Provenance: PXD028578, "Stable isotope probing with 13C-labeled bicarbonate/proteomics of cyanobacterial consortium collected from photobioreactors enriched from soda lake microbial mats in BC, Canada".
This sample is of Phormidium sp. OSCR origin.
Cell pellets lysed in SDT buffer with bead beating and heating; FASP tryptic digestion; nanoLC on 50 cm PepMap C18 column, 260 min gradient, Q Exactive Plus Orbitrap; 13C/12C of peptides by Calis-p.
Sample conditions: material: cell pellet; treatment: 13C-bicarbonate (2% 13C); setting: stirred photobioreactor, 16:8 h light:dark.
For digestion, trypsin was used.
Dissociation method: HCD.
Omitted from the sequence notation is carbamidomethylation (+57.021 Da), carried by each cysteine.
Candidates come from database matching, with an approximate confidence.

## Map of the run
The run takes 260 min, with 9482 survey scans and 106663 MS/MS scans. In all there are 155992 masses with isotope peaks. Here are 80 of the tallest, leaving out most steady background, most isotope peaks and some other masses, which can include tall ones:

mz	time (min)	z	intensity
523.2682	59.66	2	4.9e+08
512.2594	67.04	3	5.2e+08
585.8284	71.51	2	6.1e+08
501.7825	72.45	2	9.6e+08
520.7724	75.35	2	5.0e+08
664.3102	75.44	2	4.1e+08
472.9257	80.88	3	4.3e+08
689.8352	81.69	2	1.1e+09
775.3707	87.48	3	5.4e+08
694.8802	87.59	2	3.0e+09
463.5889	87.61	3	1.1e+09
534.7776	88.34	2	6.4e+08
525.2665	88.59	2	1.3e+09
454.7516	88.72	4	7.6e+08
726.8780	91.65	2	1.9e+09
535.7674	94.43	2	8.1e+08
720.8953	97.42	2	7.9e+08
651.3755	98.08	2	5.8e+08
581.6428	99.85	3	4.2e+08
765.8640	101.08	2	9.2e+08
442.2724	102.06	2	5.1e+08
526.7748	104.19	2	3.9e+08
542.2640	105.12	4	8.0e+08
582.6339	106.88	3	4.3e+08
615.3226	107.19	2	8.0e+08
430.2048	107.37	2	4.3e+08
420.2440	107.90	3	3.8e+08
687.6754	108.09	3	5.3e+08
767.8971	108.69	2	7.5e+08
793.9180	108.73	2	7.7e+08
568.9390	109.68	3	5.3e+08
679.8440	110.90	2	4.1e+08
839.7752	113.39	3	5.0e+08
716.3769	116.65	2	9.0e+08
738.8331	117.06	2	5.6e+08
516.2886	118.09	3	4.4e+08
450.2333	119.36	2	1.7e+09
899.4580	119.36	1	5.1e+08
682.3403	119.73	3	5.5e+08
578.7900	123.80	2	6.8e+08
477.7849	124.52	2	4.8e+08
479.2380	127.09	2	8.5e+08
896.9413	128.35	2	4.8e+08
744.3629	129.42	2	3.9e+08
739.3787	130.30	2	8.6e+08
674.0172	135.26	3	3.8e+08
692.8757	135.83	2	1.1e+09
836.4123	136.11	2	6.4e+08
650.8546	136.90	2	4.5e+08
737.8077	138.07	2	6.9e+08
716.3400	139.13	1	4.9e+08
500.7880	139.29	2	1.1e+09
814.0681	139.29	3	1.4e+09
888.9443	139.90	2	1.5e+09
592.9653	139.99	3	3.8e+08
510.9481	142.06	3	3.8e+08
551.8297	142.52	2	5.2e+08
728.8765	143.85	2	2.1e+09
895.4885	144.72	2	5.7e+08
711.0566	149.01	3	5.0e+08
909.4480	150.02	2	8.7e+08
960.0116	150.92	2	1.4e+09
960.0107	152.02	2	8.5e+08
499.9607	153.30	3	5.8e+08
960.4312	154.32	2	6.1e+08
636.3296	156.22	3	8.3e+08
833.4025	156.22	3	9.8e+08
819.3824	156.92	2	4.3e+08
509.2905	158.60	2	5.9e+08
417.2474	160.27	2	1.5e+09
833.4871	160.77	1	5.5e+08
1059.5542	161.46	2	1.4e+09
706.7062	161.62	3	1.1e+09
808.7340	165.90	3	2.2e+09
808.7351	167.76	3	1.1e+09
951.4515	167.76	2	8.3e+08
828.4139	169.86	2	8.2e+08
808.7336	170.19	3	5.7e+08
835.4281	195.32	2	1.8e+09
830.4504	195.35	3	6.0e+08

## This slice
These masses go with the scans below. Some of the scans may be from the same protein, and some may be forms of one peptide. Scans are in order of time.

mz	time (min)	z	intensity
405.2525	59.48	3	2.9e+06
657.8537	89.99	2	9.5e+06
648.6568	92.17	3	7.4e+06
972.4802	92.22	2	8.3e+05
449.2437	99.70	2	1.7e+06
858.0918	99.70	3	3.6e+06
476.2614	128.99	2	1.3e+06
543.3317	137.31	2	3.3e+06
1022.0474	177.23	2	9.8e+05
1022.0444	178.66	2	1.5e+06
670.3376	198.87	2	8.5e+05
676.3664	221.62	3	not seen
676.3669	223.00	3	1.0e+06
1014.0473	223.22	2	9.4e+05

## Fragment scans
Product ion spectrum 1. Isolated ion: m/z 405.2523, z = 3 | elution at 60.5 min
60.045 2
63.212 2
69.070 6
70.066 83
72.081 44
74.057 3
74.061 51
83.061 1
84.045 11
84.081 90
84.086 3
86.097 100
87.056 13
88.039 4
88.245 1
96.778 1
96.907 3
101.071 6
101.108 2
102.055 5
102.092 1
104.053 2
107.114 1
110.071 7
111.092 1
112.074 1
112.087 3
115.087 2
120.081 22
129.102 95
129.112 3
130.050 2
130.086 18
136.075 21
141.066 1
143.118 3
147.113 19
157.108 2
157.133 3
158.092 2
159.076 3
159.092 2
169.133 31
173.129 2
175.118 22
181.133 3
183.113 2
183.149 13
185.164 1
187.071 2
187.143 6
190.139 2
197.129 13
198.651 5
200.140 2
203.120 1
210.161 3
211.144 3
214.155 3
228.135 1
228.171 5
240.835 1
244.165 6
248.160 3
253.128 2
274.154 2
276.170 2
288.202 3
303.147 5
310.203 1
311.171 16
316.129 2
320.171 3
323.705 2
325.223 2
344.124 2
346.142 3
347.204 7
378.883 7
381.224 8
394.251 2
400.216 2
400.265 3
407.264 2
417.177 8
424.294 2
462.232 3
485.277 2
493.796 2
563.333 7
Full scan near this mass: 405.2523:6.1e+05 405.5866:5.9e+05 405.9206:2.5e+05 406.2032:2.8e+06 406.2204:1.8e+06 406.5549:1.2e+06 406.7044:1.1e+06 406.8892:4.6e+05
What each peak is: y1 +K at 147.113, y1^2 at 74.061, y2 +P at 244.165, y3 +R at 400.265, y4 +Y at 563.333, y8^2 at 493.796, b2 +KV at 228.171, b3 +P at 325.223, b4 +V at 424.294, y1-H2O at 129.102, y1-NH3 at 130.086, y8-NH3^2 at 485.277, b2-H2O at 210.161, b2-NH3 at 211.144, b4-NH3 at 407.264, a1 at 101.108, internal-VP-CO at 169.133, internal-VP at 197.129, internal-NI-CO at 200.140, internal-NI at 228.135, internal-PVN at 311.171, internal-YR at 320.171, imm P at 70.066, imm V at 72.081, imm K-NH3 at 84.081, imm L/I at 86.097, imm N at 87.056, imm R-NH3 at 112.087, imm R at 129.112, imm Y at 136.075
Sequence: KVPVNIYRPK (prob. 98%)

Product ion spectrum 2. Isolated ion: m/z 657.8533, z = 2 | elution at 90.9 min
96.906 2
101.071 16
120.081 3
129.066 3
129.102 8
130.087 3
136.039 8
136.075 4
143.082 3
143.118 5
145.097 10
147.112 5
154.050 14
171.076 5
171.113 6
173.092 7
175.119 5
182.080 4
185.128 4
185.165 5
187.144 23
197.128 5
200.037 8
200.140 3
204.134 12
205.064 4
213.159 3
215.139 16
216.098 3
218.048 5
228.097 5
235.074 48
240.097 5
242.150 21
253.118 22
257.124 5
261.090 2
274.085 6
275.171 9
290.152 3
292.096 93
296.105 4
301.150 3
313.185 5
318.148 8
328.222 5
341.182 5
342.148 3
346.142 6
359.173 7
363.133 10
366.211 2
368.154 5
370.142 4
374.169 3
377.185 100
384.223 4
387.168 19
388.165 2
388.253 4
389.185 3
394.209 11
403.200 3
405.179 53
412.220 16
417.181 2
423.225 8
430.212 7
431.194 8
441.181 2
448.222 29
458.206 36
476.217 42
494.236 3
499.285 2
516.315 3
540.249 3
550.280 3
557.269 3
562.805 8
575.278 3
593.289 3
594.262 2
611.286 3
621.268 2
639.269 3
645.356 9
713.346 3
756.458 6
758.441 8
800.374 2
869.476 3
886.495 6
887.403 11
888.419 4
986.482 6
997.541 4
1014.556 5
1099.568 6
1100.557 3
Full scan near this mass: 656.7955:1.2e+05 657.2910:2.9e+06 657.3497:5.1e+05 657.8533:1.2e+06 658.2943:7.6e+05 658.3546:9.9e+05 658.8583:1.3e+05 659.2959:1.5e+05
What each peak is: y1 +K at 147.112, y2 +G at 204.134, y3 +A at 275.171, y4 +L at 388.253, y5 +Q at 516.315, y6 +E at 645.356, y7 +I at 758.441, y8 +Q at 886.495, y9 +Q at 1014.556, b2 +TA at 173.092, b3 +Q at 301.150, b5 +QQ at 557.269, y1-H2O at 129.102, y1-NH3 at 130.087, y5-NH3 at 499.285, y8-NH3 at 869.476, y10-H2O^2 at 562.805, a2 at 145.097, imm Q at 101.071
Sequence: TAQQQIEQLAGK (prob. 90%)

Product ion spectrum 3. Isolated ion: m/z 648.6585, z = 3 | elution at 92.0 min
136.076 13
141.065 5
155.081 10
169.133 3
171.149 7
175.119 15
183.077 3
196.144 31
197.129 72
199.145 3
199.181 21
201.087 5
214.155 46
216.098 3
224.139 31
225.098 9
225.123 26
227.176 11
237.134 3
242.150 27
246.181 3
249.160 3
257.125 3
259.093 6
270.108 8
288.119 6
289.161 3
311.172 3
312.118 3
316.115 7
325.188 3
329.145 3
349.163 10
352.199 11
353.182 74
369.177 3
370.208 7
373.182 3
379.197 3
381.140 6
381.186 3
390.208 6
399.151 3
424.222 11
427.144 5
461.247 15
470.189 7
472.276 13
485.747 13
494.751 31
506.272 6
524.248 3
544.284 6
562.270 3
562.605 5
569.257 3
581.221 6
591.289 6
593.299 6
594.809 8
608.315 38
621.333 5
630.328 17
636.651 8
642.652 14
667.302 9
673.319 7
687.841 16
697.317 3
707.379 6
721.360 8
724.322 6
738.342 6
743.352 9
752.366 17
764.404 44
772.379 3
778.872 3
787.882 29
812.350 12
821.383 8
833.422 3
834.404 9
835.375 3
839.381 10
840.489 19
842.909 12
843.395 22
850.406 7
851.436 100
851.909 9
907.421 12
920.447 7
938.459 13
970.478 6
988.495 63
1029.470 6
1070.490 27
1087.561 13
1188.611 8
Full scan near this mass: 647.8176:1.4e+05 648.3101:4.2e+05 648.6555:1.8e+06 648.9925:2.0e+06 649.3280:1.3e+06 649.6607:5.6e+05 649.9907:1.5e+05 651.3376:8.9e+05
What each peak is: y1 +R at 175.119, y2 +N at 289.161, y3 +T at 390.208, y4 +A at 461.247, y5 +F at 608.315, y6 +V at 707.379, y7 +G at 764.404, y8 +S at 851.436, y9 +H at 988.495, y9^2 at 494.751, y10 +V at 1087.561, y10^2 at 544.284, y11 +T at 1188.611, y11^2 at 594.809, y12^2 +A at 630.328, y13^2 +D at 687.841, y14^2 +E at 752.366, y15^2 +A at 787.882, y16^2 +Q at 851.909, b2 +QL at 242.150, b3 +Q at 370.208, y3-NH3 at 373.182, y5-NH3 at 591.289, y8-H2O at 833.422, y8-NH3 at 834.404, y9-H2O at 970.478, y9-H2O^2 at 485.747, y14-H2O^2 at 743.352, y15-H2O^2 at 778.872, y16-H2O^2 at 842.909, y16-NH3^2 at 843.395, b2-H2O at 224.139, b2-NH3 at 225.123, b3-H2O at 352.199, b3-NH3 at 353.182, b4-NH3 at 424.222, b6-H2O at 667.302, b7-H2O at 738.342, b8-H2O at 839.381, b9-H2O at 938.459, a2 at 214.155, parent-H2O^3 at 642.652, internal-AE-H2O at 183.077, internal-AE at 201.087, internal-TN at 216.098, internal-HS at 225.098, internal-VH at 237.134, internal-DAT-H2O at 270.108, internal-DAT at 288.119, internal-AED at 316.115, internal-QAE at 329.145, internal-VHSG at 381.186
Sequence: QLQAEDATVHSGVFATNR (prob. 99%)

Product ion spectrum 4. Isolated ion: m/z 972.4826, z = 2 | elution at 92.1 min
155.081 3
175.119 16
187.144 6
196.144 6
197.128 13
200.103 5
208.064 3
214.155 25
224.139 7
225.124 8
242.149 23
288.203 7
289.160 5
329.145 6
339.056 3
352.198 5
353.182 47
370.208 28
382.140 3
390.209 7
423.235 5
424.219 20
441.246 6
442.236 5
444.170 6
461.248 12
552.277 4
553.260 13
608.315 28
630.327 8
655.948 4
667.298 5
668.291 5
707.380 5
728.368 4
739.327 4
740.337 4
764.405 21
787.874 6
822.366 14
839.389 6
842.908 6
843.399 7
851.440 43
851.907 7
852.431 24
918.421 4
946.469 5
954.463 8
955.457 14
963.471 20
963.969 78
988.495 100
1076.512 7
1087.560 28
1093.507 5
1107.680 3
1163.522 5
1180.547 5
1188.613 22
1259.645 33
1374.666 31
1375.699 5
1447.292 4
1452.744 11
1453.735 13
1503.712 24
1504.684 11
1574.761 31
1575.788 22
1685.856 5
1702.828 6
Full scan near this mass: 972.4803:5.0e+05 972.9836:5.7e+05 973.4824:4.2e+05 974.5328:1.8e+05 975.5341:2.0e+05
Same neutral mass as scan 3, in a different charge state and at about the same time. The peaks in common include that scan's y7, y8, y9, y10, y11, y12^2, y15^2 and y16^2.
What each peak is: y1 +R at 175.119, y2 +N at 289.160, y3 +T at 390.209, y4 +A at 461.248, y5 +F at 608.315, y6 +V at 707.380, y7 +G at 764.405, y8 +S at 851.440, y9 +H at 988.495, y10 +V at 1087.560, y11 +T at 1188.613, y12 +A at 1259.645, y12^2 at 630.327, y13 +D at 1374.666, y14 +E at 1503.712, y15 +A at 1574.761, y15^2 at 787.874, y16 +Q at 1702.828, y16^2 at 851.907, b2 +QL at 242.149, b3 +Q at 370.208, b4 +A at 441.246, b10 at 1093.507, b11 +S at 1180.547, y16-H2O^2 at 842.908, y16-NH3^2 at 843.399, b2-H2O at 224.139, b2-NH3 at 225.124, b3-H2O at 352.198, b3-NH3 at 353.182, b4-H2O at 423.235, b4-NH3 at 424.219, b5-H2O at 552.277, b5-NH3 at 553.260, b6-H2O at 667.298, b6-NH3 at 668.291, b7-NH3 at 739.327, b8-H2O at 839.389, b10-NH3 at 1076.512, b11-NH3 at 1163.522, a2 at 214.155, parent-H2O^2 at 963.471, parent-NH3^2 at 963.969, internal-QA at 200.103, internal-QAE at 329.145, internal-QAED at 444.170
Sequence: QLQAEDATVHSGVFATNR (prob. 99%)

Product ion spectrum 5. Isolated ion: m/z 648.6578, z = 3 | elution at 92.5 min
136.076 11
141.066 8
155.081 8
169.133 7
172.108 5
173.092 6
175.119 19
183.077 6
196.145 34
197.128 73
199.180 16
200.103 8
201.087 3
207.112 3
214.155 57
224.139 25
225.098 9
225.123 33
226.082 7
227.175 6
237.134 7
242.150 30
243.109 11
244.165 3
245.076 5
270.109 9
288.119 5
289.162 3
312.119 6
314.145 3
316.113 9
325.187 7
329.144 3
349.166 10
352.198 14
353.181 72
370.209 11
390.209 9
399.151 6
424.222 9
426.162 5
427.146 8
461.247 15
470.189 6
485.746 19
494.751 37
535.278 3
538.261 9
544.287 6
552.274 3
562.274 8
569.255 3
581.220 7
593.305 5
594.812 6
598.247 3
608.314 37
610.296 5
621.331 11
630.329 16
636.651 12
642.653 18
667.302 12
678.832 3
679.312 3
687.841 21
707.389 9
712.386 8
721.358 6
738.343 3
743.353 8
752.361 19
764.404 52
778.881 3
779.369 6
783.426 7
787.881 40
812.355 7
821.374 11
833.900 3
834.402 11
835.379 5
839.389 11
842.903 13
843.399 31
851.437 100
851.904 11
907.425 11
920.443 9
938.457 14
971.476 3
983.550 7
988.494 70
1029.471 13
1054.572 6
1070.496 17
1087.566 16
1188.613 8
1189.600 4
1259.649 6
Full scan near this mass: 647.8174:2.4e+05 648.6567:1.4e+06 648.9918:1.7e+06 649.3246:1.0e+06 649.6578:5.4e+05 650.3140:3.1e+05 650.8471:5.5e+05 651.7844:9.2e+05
The same neutral mass as scan 4, at another charge and at about the same time. Shared peaks include that scan's y8, y9, y10, y11, y12, y12^2, y15^2 and y16^2.
What each peak is: y1 +R at 175.119, y2 +N at 289.162, y3 +T at 390.209, y4 +A at 461.247, y5 +F at 608.314, y6 +V at 707.389, y7 +G at 764.404, y8 +S at 851.437, y9 +H at 988.494, y9^2 at 494.751, y10 +V at 1087.566, y10^2 at 544.287, y11 +T at 1188.613, y11^2 at 594.812, y12 +A at 1259.649, y12^2 at 630.329, y13^2 +D at 687.841, y14^2 +E at 752.361, y15^2 +A at 787.881, y16^2 +Q at 851.904, b2 +QL at 242.150, b3 +Q at 370.209, y8-NH3 at 834.402, y9-NH3 at 971.476, y9-H2O^2 at 485.746, y10-H2O^2 at 535.278, y13-H2O^2 at 678.832, y14-H2O^2 at 743.353, y15-H2O^2 at 778.881, y15-NH3^2 at 779.369, y16-H2O^2 at 842.903, y16-NH3^2 at 843.399, b2-H2O at 224.139, b2-NH3 at 225.123, b3-H2O at 352.198, b3-NH3 at 353.181, b4-NH3 at 424.222, b5-H2O at 552.274, b6-H2O at 667.302, b7-H2O at 738.343, b8-H2O at 839.389, b9-H2O at 938.457, b10-H2O^2 at 538.261, a2 at 214.155, parent-H2O^3 at 642.653, internal-AT-H2O at 155.081, internal-QA-CO at 172.108, internal-AT at 173.092, internal-AE-H2O at 183.077, internal-QA at 200.103, internal-AE at 201.087, internal-HS at 225.098, internal-VH at 237.134, internal-ED at 245.076, internal-DAT-H2O at 270.109, internal-DAT at 288.119, internal-AED at 316.113, internal-QAE at 329.144
Sequence: QLQAEDATVHSGVFATNR (prob. 99%)

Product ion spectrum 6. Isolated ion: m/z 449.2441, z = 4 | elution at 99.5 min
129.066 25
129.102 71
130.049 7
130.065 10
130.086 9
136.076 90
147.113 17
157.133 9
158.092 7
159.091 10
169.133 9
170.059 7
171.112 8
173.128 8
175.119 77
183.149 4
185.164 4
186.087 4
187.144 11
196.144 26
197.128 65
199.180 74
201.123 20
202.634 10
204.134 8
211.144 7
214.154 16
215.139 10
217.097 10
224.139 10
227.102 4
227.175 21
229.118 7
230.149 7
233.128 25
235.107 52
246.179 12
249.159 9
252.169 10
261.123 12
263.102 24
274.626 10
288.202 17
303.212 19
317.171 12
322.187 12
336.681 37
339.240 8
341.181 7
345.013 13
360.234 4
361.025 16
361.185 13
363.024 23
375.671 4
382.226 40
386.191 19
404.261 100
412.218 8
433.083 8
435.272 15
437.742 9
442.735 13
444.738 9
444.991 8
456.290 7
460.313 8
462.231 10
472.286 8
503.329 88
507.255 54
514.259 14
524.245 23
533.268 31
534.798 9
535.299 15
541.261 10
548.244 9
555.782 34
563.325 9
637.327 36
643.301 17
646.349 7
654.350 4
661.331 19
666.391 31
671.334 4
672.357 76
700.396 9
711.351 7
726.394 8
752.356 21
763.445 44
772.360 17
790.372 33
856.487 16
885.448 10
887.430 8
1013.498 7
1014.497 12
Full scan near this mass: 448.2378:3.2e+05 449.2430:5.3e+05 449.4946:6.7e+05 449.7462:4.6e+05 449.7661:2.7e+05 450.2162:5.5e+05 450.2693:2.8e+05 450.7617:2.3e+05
What each peak is: y1 +R at 175.119, y2 +K at 303.212, y3 +T at 404.261, y3^2 at 202.634, y4 +V at 503.329, y4^2 at 252.169, y5 +Y at 666.391, y6 +P at 763.445, y6^2 at 382.226, y1-NH3 at 158.092, y7-H2O^2 at 437.742, b2-H2O at 224.139, b6-NH3 at 772.360, b6-H2O^2 at 386.191, b7-NH3 at 885.448, b7-H2O^2 at 442.735, b8-H2O at 1013.498, b8-H2O^2 at 507.255, b9-H2O^2 at 555.782, a2 at 214.154, parent-H2O^4 at 444.738, parent-NH3^4 at 444.991, internal-ERDI at 514.259, internal-FERD at 548.244, imm Y at 136.076
Sequence: QIFERDIEPYVTKR (prob. 90%)

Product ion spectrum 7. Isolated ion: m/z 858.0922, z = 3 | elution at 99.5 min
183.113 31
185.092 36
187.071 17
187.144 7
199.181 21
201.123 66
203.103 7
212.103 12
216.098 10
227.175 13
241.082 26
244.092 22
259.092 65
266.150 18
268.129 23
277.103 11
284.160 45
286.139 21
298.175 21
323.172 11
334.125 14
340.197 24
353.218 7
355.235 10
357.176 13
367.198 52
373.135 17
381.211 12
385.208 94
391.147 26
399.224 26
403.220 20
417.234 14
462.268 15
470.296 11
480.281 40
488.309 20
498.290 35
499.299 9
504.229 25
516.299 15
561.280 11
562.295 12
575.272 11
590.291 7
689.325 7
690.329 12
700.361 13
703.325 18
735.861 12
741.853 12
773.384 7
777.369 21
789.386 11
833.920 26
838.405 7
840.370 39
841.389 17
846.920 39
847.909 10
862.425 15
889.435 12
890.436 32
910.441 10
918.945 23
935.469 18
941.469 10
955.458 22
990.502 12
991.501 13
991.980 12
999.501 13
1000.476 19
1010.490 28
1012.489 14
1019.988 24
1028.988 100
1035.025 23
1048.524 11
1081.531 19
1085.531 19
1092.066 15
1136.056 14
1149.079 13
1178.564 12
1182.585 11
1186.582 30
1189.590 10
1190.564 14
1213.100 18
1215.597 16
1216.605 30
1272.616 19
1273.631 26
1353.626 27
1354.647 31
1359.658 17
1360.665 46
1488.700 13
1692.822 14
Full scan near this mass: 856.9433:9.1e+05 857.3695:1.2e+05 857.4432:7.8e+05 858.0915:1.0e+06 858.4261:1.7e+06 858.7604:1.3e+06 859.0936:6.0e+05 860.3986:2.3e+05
What each peak is: y2 +EE at 277.103, y3 +G at 334.125, y4 +G at 391.147, y5 +L at 504.229, y6 +A at 575.272, y8 +GA at 703.325, y15 at 1353.626, y18 +PNK at 1692.822, y18^2 at 846.920, y19^2 +S at 890.436, y20^2 +G at 918.945, y21^2 +Y at 1000.476, y22^2 +G at 1028.988, y23^2 +I at 1085.531, y24^2 +T at 1136.056, y25^2 +T at 1186.582, b2 +VT at 201.123, b4 +TT at 403.220, b5 +I at 516.299, b19^2 at 935.469, b21^2 +GA at 999.501, b22^2 +A at 1035.025, b26^2 at 1213.100, y2-H2O at 259.092, y4-H2O at 373.135, y17-H2O^2 at 789.386, y18-NH3^2 at 838.405, y20-NH3^2 at 910.441, y22-H2O^2 at 1019.988, b2-H2O at 183.113, b3-H2O at 284.160, b4-H2O at 385.208, b5-H2O at 498.290, b9-H2O at 862.425, b13-NH3 at 1273.631, b21-H2O^2 at 990.502, a5 at 488.309, internal-SP at 185.092, internal-GE at 187.071, internal-TT at 203.103, internal-PN at 212.103, internal-NT at 216.098, internal-GGE at 244.092, internal-PNK at 340.197, internal-LGGE at 357.176, internal-TTTI at 417.234
Sequence: VTTTIGYGSPNKANTAGVHGAALGGEE (prob. 98%)

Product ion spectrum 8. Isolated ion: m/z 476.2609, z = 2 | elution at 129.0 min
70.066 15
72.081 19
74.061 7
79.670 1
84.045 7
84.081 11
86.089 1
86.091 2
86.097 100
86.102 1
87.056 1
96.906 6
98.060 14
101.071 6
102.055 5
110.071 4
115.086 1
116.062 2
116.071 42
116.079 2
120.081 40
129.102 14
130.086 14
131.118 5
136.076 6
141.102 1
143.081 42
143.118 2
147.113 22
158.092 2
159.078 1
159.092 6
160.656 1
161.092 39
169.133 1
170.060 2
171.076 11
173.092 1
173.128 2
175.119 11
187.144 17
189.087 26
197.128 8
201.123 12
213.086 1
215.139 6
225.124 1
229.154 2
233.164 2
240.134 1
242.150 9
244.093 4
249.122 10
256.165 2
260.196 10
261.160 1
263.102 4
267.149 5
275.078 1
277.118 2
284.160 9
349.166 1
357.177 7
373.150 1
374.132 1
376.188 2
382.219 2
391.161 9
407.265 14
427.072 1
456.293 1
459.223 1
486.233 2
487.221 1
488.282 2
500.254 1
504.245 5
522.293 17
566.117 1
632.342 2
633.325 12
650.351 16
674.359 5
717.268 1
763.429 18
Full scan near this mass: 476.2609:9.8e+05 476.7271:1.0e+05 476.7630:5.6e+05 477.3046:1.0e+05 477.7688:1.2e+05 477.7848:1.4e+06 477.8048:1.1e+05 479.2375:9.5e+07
What each peak is: y1 +K at 147.113, y2 +L at 260.196, y3 +F at 407.265, y4 +D at 522.293, y5 +Q at 650.351, y6 +L at 763.429, y6^2 at 382.219, b2 +ST at 189.087, y1-H2O at 129.102, y1-NH3 at 130.086, y5-H2O at 632.342, y5-NH3 at 633.325, b2-H2O at 171.076, b3-H2O at 284.160, a2 at 161.092, internal-TL-CO at 187.144, internal-TL-H2O at 197.128, internal-TL at 215.139, internal-FL-CO at 233.164, internal-LQ at 242.150, internal-QD at 244.093, internal-FL at 261.160, internal-DF at 263.102, internal-LQD at 357.177, internal-DFL at 376.188, internal-QDF at 391.161, internal-LQDF at 504.245, imm T at 74.061, imm Q-NH3 at 84.045, imm K-NH3 at 84.081, imm L/I at 86.097, imm Q at 101.071, imm F at 120.081
Sequence: STLQDFLK (prob. 99%)

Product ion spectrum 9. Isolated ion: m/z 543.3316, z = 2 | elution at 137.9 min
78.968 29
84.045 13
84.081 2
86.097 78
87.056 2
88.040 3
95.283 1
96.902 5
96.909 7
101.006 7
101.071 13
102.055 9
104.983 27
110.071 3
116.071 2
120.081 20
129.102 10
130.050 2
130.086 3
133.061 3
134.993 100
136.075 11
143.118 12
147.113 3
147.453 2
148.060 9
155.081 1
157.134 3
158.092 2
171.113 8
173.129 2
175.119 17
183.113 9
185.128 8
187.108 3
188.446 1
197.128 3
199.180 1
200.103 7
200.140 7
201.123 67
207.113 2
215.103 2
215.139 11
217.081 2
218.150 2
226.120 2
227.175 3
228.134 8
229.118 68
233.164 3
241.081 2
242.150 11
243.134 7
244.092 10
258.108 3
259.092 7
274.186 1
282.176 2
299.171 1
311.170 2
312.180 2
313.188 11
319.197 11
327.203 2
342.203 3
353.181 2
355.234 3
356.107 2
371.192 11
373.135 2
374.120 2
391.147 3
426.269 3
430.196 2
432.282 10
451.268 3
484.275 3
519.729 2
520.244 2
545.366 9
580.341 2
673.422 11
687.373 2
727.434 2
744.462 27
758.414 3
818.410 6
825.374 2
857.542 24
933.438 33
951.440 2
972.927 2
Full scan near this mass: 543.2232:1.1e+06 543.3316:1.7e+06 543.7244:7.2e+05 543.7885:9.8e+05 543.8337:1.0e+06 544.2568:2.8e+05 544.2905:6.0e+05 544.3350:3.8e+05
What each peak is: y1 +K at 147.113, y2 +A at 218.150, y3 +T at 319.197, y4 +L at 432.282, y5 +I at 545.366, y6 +Q at 673.422, y7 +A at 744.462, y8 +I at 857.542, b2 +VE at 229.118, b3 +I at 342.203, y1-H2O at 129.102, y1-NH3 at 130.086, y2-H2O at 200.140, y7-NH3 at 727.434, a2 at 201.123, internal-IAQ at 313.188, internal-QIL at 355.234, internal-IAQI at 426.269, imm E-H2O at 84.045, imm K-NH3 at 84.081, imm L/I at 86.097, imm Q at 101.071, imm E at 102.055
Sequence: VEIAQILTAK (prob. 99%)

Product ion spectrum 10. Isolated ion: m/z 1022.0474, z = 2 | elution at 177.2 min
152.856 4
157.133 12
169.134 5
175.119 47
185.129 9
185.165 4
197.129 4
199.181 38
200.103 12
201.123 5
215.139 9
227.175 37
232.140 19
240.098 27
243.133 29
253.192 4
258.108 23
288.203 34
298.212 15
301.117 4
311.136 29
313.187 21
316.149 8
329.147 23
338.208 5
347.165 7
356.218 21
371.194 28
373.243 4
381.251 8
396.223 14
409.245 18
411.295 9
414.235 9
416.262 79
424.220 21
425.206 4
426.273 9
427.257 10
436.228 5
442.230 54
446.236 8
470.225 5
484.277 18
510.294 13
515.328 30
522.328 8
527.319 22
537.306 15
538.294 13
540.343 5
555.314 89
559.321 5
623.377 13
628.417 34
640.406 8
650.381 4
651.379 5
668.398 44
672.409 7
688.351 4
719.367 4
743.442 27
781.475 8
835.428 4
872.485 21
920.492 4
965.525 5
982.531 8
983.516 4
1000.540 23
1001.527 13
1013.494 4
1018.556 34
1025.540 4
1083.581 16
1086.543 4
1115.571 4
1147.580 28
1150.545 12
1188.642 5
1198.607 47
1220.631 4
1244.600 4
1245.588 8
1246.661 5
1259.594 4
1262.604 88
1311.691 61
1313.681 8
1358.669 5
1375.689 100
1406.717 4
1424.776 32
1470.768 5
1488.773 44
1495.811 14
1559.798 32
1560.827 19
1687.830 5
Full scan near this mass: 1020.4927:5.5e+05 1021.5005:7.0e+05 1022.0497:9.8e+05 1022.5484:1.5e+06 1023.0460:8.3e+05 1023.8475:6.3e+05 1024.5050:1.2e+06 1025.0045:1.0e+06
What each peak is: y1 +R at 175.119, y2 +L at 288.203, y3 +Q at 416.262, y4 +V at 515.328, y5 +L at 628.417, y6 +D at 743.442, y7 +E at 872.485, y8 +Q at 1000.540, y9 +M[+15.9949] at 1147.580, y10 +D at 1262.604, y11 +I at 1375.689, y11^2 at 688.351, y12 +I at 1488.773, y13 +A at 1559.798, b2 +IL at 227.175, b3 +E at 356.218, b4 +Q at 484.277, b5 +A at 555.314, b6 +I at 668.398, b7 +I at 781.475, y8-H2O at 982.531, y8-NH3 at 983.516, y9-CH4SO at 1083.581, y10-CH4SO at 1198.607, y10-H2O at 1244.600, y10-NH3 at 1245.588, y11-CH4SO at 1311.691, y11-NH3 at 1358.669, y12-CH4SO at 1424.776, y12-H2O at 1470.768, y13-CH4SO at 1495.811, y14-H2O^2 at 835.428, b3-H2O at 338.208, b5-H2O at 537.306, b6-H2O at 650.381, b9-H2O at 1025.540, a2 at 199.181, a5 at 527.319, a6 at 640.406, internal-AI-CO at 157.133, internal-AI at 185.129, internal-QA at 200.103, internal-LE-CO at 215.139, internal-EQ-H2O at 240.098, internal-LE at 243.133, internal-EQ at 258.108, internal-AII at 298.212, internal-EQA-H2O at 311.136, internal-QAI at 313.187, internal-EQA at 329.147, internal-LEQ at 371.194, internal-QAII at 426.273, internal-LEQA at 442.230
Sequence: ILEQAIIDM[+15.9949]QEDLVQLR (prob. 99%)

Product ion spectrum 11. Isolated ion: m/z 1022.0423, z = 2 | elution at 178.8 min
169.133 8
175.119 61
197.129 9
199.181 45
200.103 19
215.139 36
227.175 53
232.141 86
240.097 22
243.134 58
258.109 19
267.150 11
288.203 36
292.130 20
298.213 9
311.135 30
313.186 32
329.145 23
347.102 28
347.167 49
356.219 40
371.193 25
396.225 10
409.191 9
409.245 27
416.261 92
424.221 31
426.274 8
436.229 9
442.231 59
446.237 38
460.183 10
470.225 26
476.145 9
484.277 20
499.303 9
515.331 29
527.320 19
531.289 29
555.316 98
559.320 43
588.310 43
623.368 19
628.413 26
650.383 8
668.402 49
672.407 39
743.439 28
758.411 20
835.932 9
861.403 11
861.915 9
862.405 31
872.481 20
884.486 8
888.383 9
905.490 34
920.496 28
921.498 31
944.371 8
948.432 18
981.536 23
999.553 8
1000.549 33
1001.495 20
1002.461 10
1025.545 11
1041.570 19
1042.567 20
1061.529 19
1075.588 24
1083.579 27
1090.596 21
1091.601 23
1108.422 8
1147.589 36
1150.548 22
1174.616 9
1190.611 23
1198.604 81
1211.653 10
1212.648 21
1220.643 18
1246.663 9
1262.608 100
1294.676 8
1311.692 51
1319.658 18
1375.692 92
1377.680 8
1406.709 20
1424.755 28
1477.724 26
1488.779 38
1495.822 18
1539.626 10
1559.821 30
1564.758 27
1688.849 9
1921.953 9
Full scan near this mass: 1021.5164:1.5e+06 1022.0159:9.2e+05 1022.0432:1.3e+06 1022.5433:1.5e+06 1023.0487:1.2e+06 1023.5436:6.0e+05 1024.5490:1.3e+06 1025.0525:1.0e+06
The same precursor as scan 10, but 2 min later. The peaks in common include that scan's y6, y7, y8, y9, y10, y11, y12 and y13.
What each peak is: y1 +R at 175.119, y2 +L at 288.203, y3 +Q at 416.261, y4 +V at 515.331, y5 +L at 628.413, y6 +D at 743.439, y7 +E at 872.481, y8 +Q at 1000.549, y9 +M[+15.9949] at 1147.589, y10 +D at 1262.608, y11 +I at 1375.692, y12 +I at 1488.779, y13 +A at 1559.821, b2 +IL at 227.175, b3 +E at 356.219, b4 +Q at 484.277, b5 +A at 555.316, b6 +I at 668.402, y9-CH4SO at 1083.579, y10-CH4SO at 1198.604, y11-CH4SO at 1311.692, y13-CH4SO at 1495.822, y14-NH3^2 at 835.932, b6-H2O at 650.383, b9-H2O at 1025.545, a2 at 199.181, a5 at 527.320, internal-AII at 298.213, internal-EQA-H2O at 311.135, internal-QAI at 313.186, internal-EQA at 329.145, internal-LEQ at 371.193, internal-QAII at 426.274, internal-LEQA at 442.231
Sequence: ILEQAIIDM[+15.9949]QEDLVQLR (prob. 99%)

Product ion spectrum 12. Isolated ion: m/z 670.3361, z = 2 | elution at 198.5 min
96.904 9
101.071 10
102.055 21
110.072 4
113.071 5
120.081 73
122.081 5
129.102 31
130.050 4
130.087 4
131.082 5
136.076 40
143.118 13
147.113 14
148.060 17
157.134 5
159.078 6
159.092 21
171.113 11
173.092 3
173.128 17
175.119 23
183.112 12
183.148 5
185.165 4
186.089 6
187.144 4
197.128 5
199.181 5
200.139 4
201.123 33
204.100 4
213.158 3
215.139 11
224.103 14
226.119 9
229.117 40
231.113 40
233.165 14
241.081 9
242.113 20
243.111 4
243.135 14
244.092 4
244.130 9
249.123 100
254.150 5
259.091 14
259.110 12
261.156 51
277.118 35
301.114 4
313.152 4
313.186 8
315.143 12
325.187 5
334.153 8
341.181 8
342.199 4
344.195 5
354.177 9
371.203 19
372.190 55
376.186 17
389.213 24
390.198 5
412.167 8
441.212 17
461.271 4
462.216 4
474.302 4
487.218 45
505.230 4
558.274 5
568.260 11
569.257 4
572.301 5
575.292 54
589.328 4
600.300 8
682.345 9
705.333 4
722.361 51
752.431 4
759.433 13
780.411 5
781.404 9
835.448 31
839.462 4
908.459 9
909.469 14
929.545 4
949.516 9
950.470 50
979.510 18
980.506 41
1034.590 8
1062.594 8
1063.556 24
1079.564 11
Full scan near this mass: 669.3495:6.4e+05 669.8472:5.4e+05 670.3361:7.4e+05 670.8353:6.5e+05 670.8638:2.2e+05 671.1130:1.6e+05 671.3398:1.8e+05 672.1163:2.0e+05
What each peak is: y1 +K at 147.113, y2 +N at 261.156, y3 +Q at 389.213, y4 +W at 575.292, y5 +F at 722.361, y6 +L at 835.448, y7 +D at 950.470, y8 +L at 1063.556, b2 +EF at 277.118, b3 +L at 390.198, b4 +D at 505.230, y1-H2O at 129.102, y1-NH3 at 130.087, y2-NH3 at 244.130, y3-H2O at 371.203, y5-NH3 at 705.333, b2-H2O at 259.110, b3-H2O at 372.190, b4-H2O at 487.218, b5-H2O at 600.300, a1 at 102.055, a2 at 249.123, internal-LD-CO at 201.123, internal-LD at 229.117, internal-WQ at 315.143, internal-FW at 334.153, internal-LDL at 342.199, internal-FLD at 376.186, internal-FWQ at 462.216, imm Q at 101.071, imm F at 120.081, imm W at 159.092
Sequence: EFLDLFWQNK (prob. 99%)

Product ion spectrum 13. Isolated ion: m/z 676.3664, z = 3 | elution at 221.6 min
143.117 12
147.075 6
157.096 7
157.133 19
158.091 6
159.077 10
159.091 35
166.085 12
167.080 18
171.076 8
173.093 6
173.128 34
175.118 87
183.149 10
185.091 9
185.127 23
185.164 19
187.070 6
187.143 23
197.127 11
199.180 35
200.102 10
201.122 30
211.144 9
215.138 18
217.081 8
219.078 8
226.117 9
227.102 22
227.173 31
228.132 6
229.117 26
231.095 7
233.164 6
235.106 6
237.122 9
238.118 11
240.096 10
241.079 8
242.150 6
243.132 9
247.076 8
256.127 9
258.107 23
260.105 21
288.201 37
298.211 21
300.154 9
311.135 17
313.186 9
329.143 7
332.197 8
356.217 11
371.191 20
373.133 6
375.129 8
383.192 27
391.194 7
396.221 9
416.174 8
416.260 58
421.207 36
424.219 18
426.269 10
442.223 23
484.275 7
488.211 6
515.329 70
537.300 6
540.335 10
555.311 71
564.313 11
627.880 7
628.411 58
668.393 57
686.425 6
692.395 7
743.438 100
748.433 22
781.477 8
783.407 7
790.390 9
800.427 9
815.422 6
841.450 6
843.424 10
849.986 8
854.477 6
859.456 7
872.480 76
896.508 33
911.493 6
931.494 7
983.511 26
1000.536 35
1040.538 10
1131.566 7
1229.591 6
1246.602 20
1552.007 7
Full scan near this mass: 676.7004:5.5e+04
Against scan 11, this peptide measures about 15.99 Da lighter. Recurring here: scan 11's y1, y2, y3, y4, y5, y6, y7 and y8. Moved by the same mass: scan 11's y10 to 1246.602.
What each peak is: y1 +R at 175.118, y2 +L at 288.201, y3 +Q at 416.260, y4 +V at 515.329, y5 +L at 628.411, y6 +D at 743.438, y7 +E at 872.480, y8 +Q at 1000.536, y9 +M at 1131.566, y10 +D at 1246.602, b2 +IL at 227.173, b3 +E at 356.217, b4 +Q at 484.275, b5 +A at 555.311, b6 +I at 668.393, b7 +I at 781.477, b8 +D at 896.508, y1-NH3 at 158.091, y7-H2O at 854.477, y8-NH3 at 983.511, y10-NH3 at 1229.591, b5-H2O at 537.300, a2 at 199.180, internal-AI-CO at 157.133, internal-AI at 185.127, internal-QA at 200.102, internal-ID-CO at 201.122, internal-LE-CO at 215.138, internal-DM-CO at 219.078, internal-VQ at 228.132, internal-ID at 229.117, internal-EQ-H2O at 240.096, internal-QL at 242.150, internal-LE at 243.132, internal-DM at 247.076, internal-EQ at 258.107, internal-MQ at 260.105, internal-AII at 298.211, internal-EQA-H2O at 311.135, internal-QAI at 313.186, internal-EQA at 329.143, internal-LEQ at 371.191, internal-QED at 373.133, internal-DMQ at 375.129, internal-QAII at 426.269
Sequence: ILEQAIIDMQEDLVQLR (prob. 99%)

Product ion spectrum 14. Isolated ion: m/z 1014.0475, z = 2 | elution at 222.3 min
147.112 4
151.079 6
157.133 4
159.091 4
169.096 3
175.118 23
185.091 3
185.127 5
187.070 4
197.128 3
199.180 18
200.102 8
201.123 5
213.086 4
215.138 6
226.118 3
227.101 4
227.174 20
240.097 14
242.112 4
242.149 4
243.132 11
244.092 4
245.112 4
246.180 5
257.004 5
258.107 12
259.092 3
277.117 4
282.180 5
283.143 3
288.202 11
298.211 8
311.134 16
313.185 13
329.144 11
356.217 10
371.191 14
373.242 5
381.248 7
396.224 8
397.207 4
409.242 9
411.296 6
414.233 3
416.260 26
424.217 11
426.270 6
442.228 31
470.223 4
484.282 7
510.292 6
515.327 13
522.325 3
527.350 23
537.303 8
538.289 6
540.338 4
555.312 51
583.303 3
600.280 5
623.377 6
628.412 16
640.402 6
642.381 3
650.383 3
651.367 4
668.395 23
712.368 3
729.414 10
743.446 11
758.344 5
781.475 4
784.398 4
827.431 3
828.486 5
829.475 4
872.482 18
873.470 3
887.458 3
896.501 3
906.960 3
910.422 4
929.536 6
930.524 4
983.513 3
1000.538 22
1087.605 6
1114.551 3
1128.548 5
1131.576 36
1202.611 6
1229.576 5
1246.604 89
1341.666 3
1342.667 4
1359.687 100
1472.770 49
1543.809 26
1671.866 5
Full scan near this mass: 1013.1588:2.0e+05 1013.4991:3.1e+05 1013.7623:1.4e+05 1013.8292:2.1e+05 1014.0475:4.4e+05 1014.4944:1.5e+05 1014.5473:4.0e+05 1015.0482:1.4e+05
Same neutral mass as scan 13, in a different charge state. The peaks in common include that scan's y2, y3, y4, y5, y7, y8, y9 and y10.
What each peak is: y1 +R at 175.118, y2 +L at 288.202, y3 +Q at 416.260, y4 +V at 515.327, y5 +L at 628.412, y7 +ED at 872.482, y8 +Q at 1000.538, y9 +M at 1131.576, y10 +D at 1246.604, y11 +I at 1359.687, y12 +I at 1472.770, y13 +A at 1543.809, y14 +Q at 1671.866, b2 +IL at 227.174, b3 +E at 356.217, b5 +QA at 555.312, b6 +I at 668.395, b7 +I at 781.475, b8 +D at 896.501, y8-NH3 at 983.513, y9-NH3 at 1114.551, y10-NH3 at 1229.576, y11-H2O at 1341.666, y11-NH3 at 1342.667, y14-H2O^2 at 827.431, b5-H2O at 537.303, b5-NH3 at 538.289, b6-H2O at 650.383, b6-NH3 at 651.367, a2 at 199.180, a6 at 640.402, internal-AI-CO at 157.133, internal-AI at 185.127, internal-QA at 200.102, internal-LE-CO at 215.138, internal-EQ-H2O at 240.097, internal-QL at 242.149, internal-LE at 243.132, internal-EQ at 258.107, internal-AII at 298.211, internal-EQA-H2O at 311.134, internal-QAI at 313.185, internal-EQA at 329.144, internal-LEQ at 371.191, internal-QAII at 426.270, internal-LEQA at 442.228
Sequence: ILEQAIIDMQEDLVQLR (prob. 99%)

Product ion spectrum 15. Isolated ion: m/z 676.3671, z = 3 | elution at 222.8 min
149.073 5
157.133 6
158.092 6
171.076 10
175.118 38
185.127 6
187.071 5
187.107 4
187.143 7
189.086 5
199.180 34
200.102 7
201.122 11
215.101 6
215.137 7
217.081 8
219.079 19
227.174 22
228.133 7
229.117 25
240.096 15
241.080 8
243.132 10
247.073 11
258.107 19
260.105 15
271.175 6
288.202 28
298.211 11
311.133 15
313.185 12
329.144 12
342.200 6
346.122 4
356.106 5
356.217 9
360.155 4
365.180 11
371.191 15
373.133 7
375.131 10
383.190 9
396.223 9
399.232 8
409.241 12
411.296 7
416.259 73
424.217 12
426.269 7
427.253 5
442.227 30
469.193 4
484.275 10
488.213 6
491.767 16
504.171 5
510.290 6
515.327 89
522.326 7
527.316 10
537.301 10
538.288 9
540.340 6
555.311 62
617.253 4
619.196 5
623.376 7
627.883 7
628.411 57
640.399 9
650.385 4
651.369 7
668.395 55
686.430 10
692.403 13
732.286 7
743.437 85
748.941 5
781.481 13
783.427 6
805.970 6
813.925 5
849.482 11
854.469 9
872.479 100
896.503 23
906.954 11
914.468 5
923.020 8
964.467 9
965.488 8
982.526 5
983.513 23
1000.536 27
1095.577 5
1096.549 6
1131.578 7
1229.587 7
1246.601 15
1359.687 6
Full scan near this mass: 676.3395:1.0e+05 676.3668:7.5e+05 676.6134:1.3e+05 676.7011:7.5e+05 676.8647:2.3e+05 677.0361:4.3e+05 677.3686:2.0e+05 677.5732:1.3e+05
Same neutral mass as scan 14, in a different charge state and at about the same time. The peaks in common include scan 14's y3, y4, y5, y7, y8, y9, y10 and y11.
What each peak is: y1 +R at 175.118, y2 +L at 288.202, y3 +Q at 416.259, y4 +V at 515.327, y5 +L at 628.411, y6 +D at 743.437, y7 +E at 872.479, y8 +Q at 1000.536, y9 +M at 1131.578, y10 +D at 1246.601, y11 +I at 1359.687, b2 +IL at 227.174, b3 +E at 356.217, b4 +Q at 484.275, b5 +A at 555.311, b6 +I at 668.395, b7 +I at 781.481, b8 +D at 896.503, y1-NH3 at 158.092, y2-NH3 at 271.175, y3-NH3 at 399.232, y7-H2O at 854.469, y8-H2O at 982.526, y8-NH3 at 983.513, y8-H2O^2 at 491.767, y10-NH3 at 1229.587, b5-H2O at 537.301, b5-NH3 at 538.288, b6-H2O at 650.385, b6-NH3 at 651.369, a2 at 199.180, a5 at 527.316, a6 at 640.399, internal-AI-CO at 157.133, internal-AI at 185.127, internal-QA at 200.102, internal-ID-CO at 201.122, internal-LE-CO at 215.137, internal-DM-CO at 219.079, internal-VQ at 228.133, internal-ID at 229.117, internal-EQ-H2O at 240.096, internal-LE at 243.132, internal-DM at 247.073, internal-EQ at 258.107, internal-MQ at 260.105, internal-AII at 298.211, internal-EQA-H2O at 311.133, internal-QAI at 313.185, internal-EQA at 329.144, internal-IID at 342.200, internal-IDM at 360.155, internal-LEQ at 371.191, internal-QED at 373.133, internal-DMQ at 375.131, internal-QAII at 426.269, internal-LEQA at 442.227, internal-IDMQ at 488.213, internal-DMQE at 504.171
Sequence: ILEQAIIDMQEDLVQLR (prob. 99%)

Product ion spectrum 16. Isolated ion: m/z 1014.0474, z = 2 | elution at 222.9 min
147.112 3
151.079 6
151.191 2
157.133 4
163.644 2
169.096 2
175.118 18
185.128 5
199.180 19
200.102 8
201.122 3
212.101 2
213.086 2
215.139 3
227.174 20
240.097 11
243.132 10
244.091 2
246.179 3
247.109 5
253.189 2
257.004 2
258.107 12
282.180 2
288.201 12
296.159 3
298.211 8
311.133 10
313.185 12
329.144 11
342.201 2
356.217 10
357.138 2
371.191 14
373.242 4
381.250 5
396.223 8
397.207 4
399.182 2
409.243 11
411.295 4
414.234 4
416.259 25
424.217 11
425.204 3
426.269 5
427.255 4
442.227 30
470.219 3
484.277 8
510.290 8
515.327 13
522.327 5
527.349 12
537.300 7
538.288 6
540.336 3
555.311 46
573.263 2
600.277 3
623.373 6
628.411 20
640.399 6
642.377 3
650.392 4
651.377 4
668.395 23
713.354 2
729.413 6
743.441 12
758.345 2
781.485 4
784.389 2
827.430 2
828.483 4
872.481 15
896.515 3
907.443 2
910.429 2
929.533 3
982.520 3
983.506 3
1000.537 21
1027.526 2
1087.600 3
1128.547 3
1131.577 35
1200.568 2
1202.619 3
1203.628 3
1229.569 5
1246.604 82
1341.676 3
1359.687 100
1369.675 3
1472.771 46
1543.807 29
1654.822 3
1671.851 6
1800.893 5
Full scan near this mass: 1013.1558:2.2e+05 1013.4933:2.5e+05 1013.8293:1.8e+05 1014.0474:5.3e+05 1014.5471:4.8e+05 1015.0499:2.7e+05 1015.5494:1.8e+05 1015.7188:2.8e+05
The same precursor as scan 14. Recurring here: that scan's y7, y8, y9, y10, y11, y12, y13 and y14.
What each peak is: y1 +R at 175.118, y2 +L at 288.201, y3 +Q at 416.259, y4 +V at 515.327, y5 +L at 628.411, y6 +D at 743.441, y7 +E at 872.481, y8 +Q at 1000.537, y9 +M at 1131.577, y10 +D at 1246.604, y11 +I at 1359.687, y12 +I at 1472.771, y13 +A at 1543.807, y14 +Q at 1671.851, y15 +E at 1800.893, b2 +IL at 227.174, b3 +E at 356.217, b4 +Q at 484.277, b5 +A at 555.311, b6 +I at 668.395, b7 +I at 781.485, y8-H2O at 982.520, y8-NH3 at 983.506, y10-NH3 at 1229.569, y11-H2O at 1341.676, y14-H2O^2 at 827.430, b5-H2O at 537.300, b5-NH3 at 538.288, a2 at 199.180, a6 at 640.399, internal-AI-CO at 157.133, internal-AI at 185.128, internal-QA at 200.102, internal-LE-CO at 215.139, internal-EQ-H2O at 240.097, internal-LE at 243.132, internal-EQ at 258.107, internal-AII at 298.211, internal-EQA-H2O at 311.133, internal-QAI at 313.185, internal-EQA at 329.144, internal-IID at 342.201, internal-LEQ at 371.191, internal-QAII at 426.269, internal-LEQA at 442.227
Sequence: ILEQAIIDMQEDLVQLR (prob. 99%)

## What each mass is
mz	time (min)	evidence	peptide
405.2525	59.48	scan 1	KVPVNIYRPK
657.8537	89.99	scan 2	TAQQQIEQLAGK
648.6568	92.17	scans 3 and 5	QLQAEDATVHSGVFATNR
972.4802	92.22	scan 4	QLQAEDATVHSGVFATNR
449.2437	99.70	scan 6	QIFERDIEPYVTKR
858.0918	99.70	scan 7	VTTTIGYGSPNKANTAGVHGAALGGEE
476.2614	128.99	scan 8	STLQDFLK
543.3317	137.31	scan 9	VEIAQILTAK
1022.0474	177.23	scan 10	ILEQAIIDM[+15.9949]QEDLVQLR
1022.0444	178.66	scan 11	ILEQAIIDM[+15.9949]QEDLVQLR
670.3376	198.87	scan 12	EFLDLFWQNK
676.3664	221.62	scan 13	ILEQAIIDMQEDLVQLR
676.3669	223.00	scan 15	ILEQAIIDMQEDLVQLR
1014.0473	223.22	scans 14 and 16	ILEQAIIDMQEDLVQLR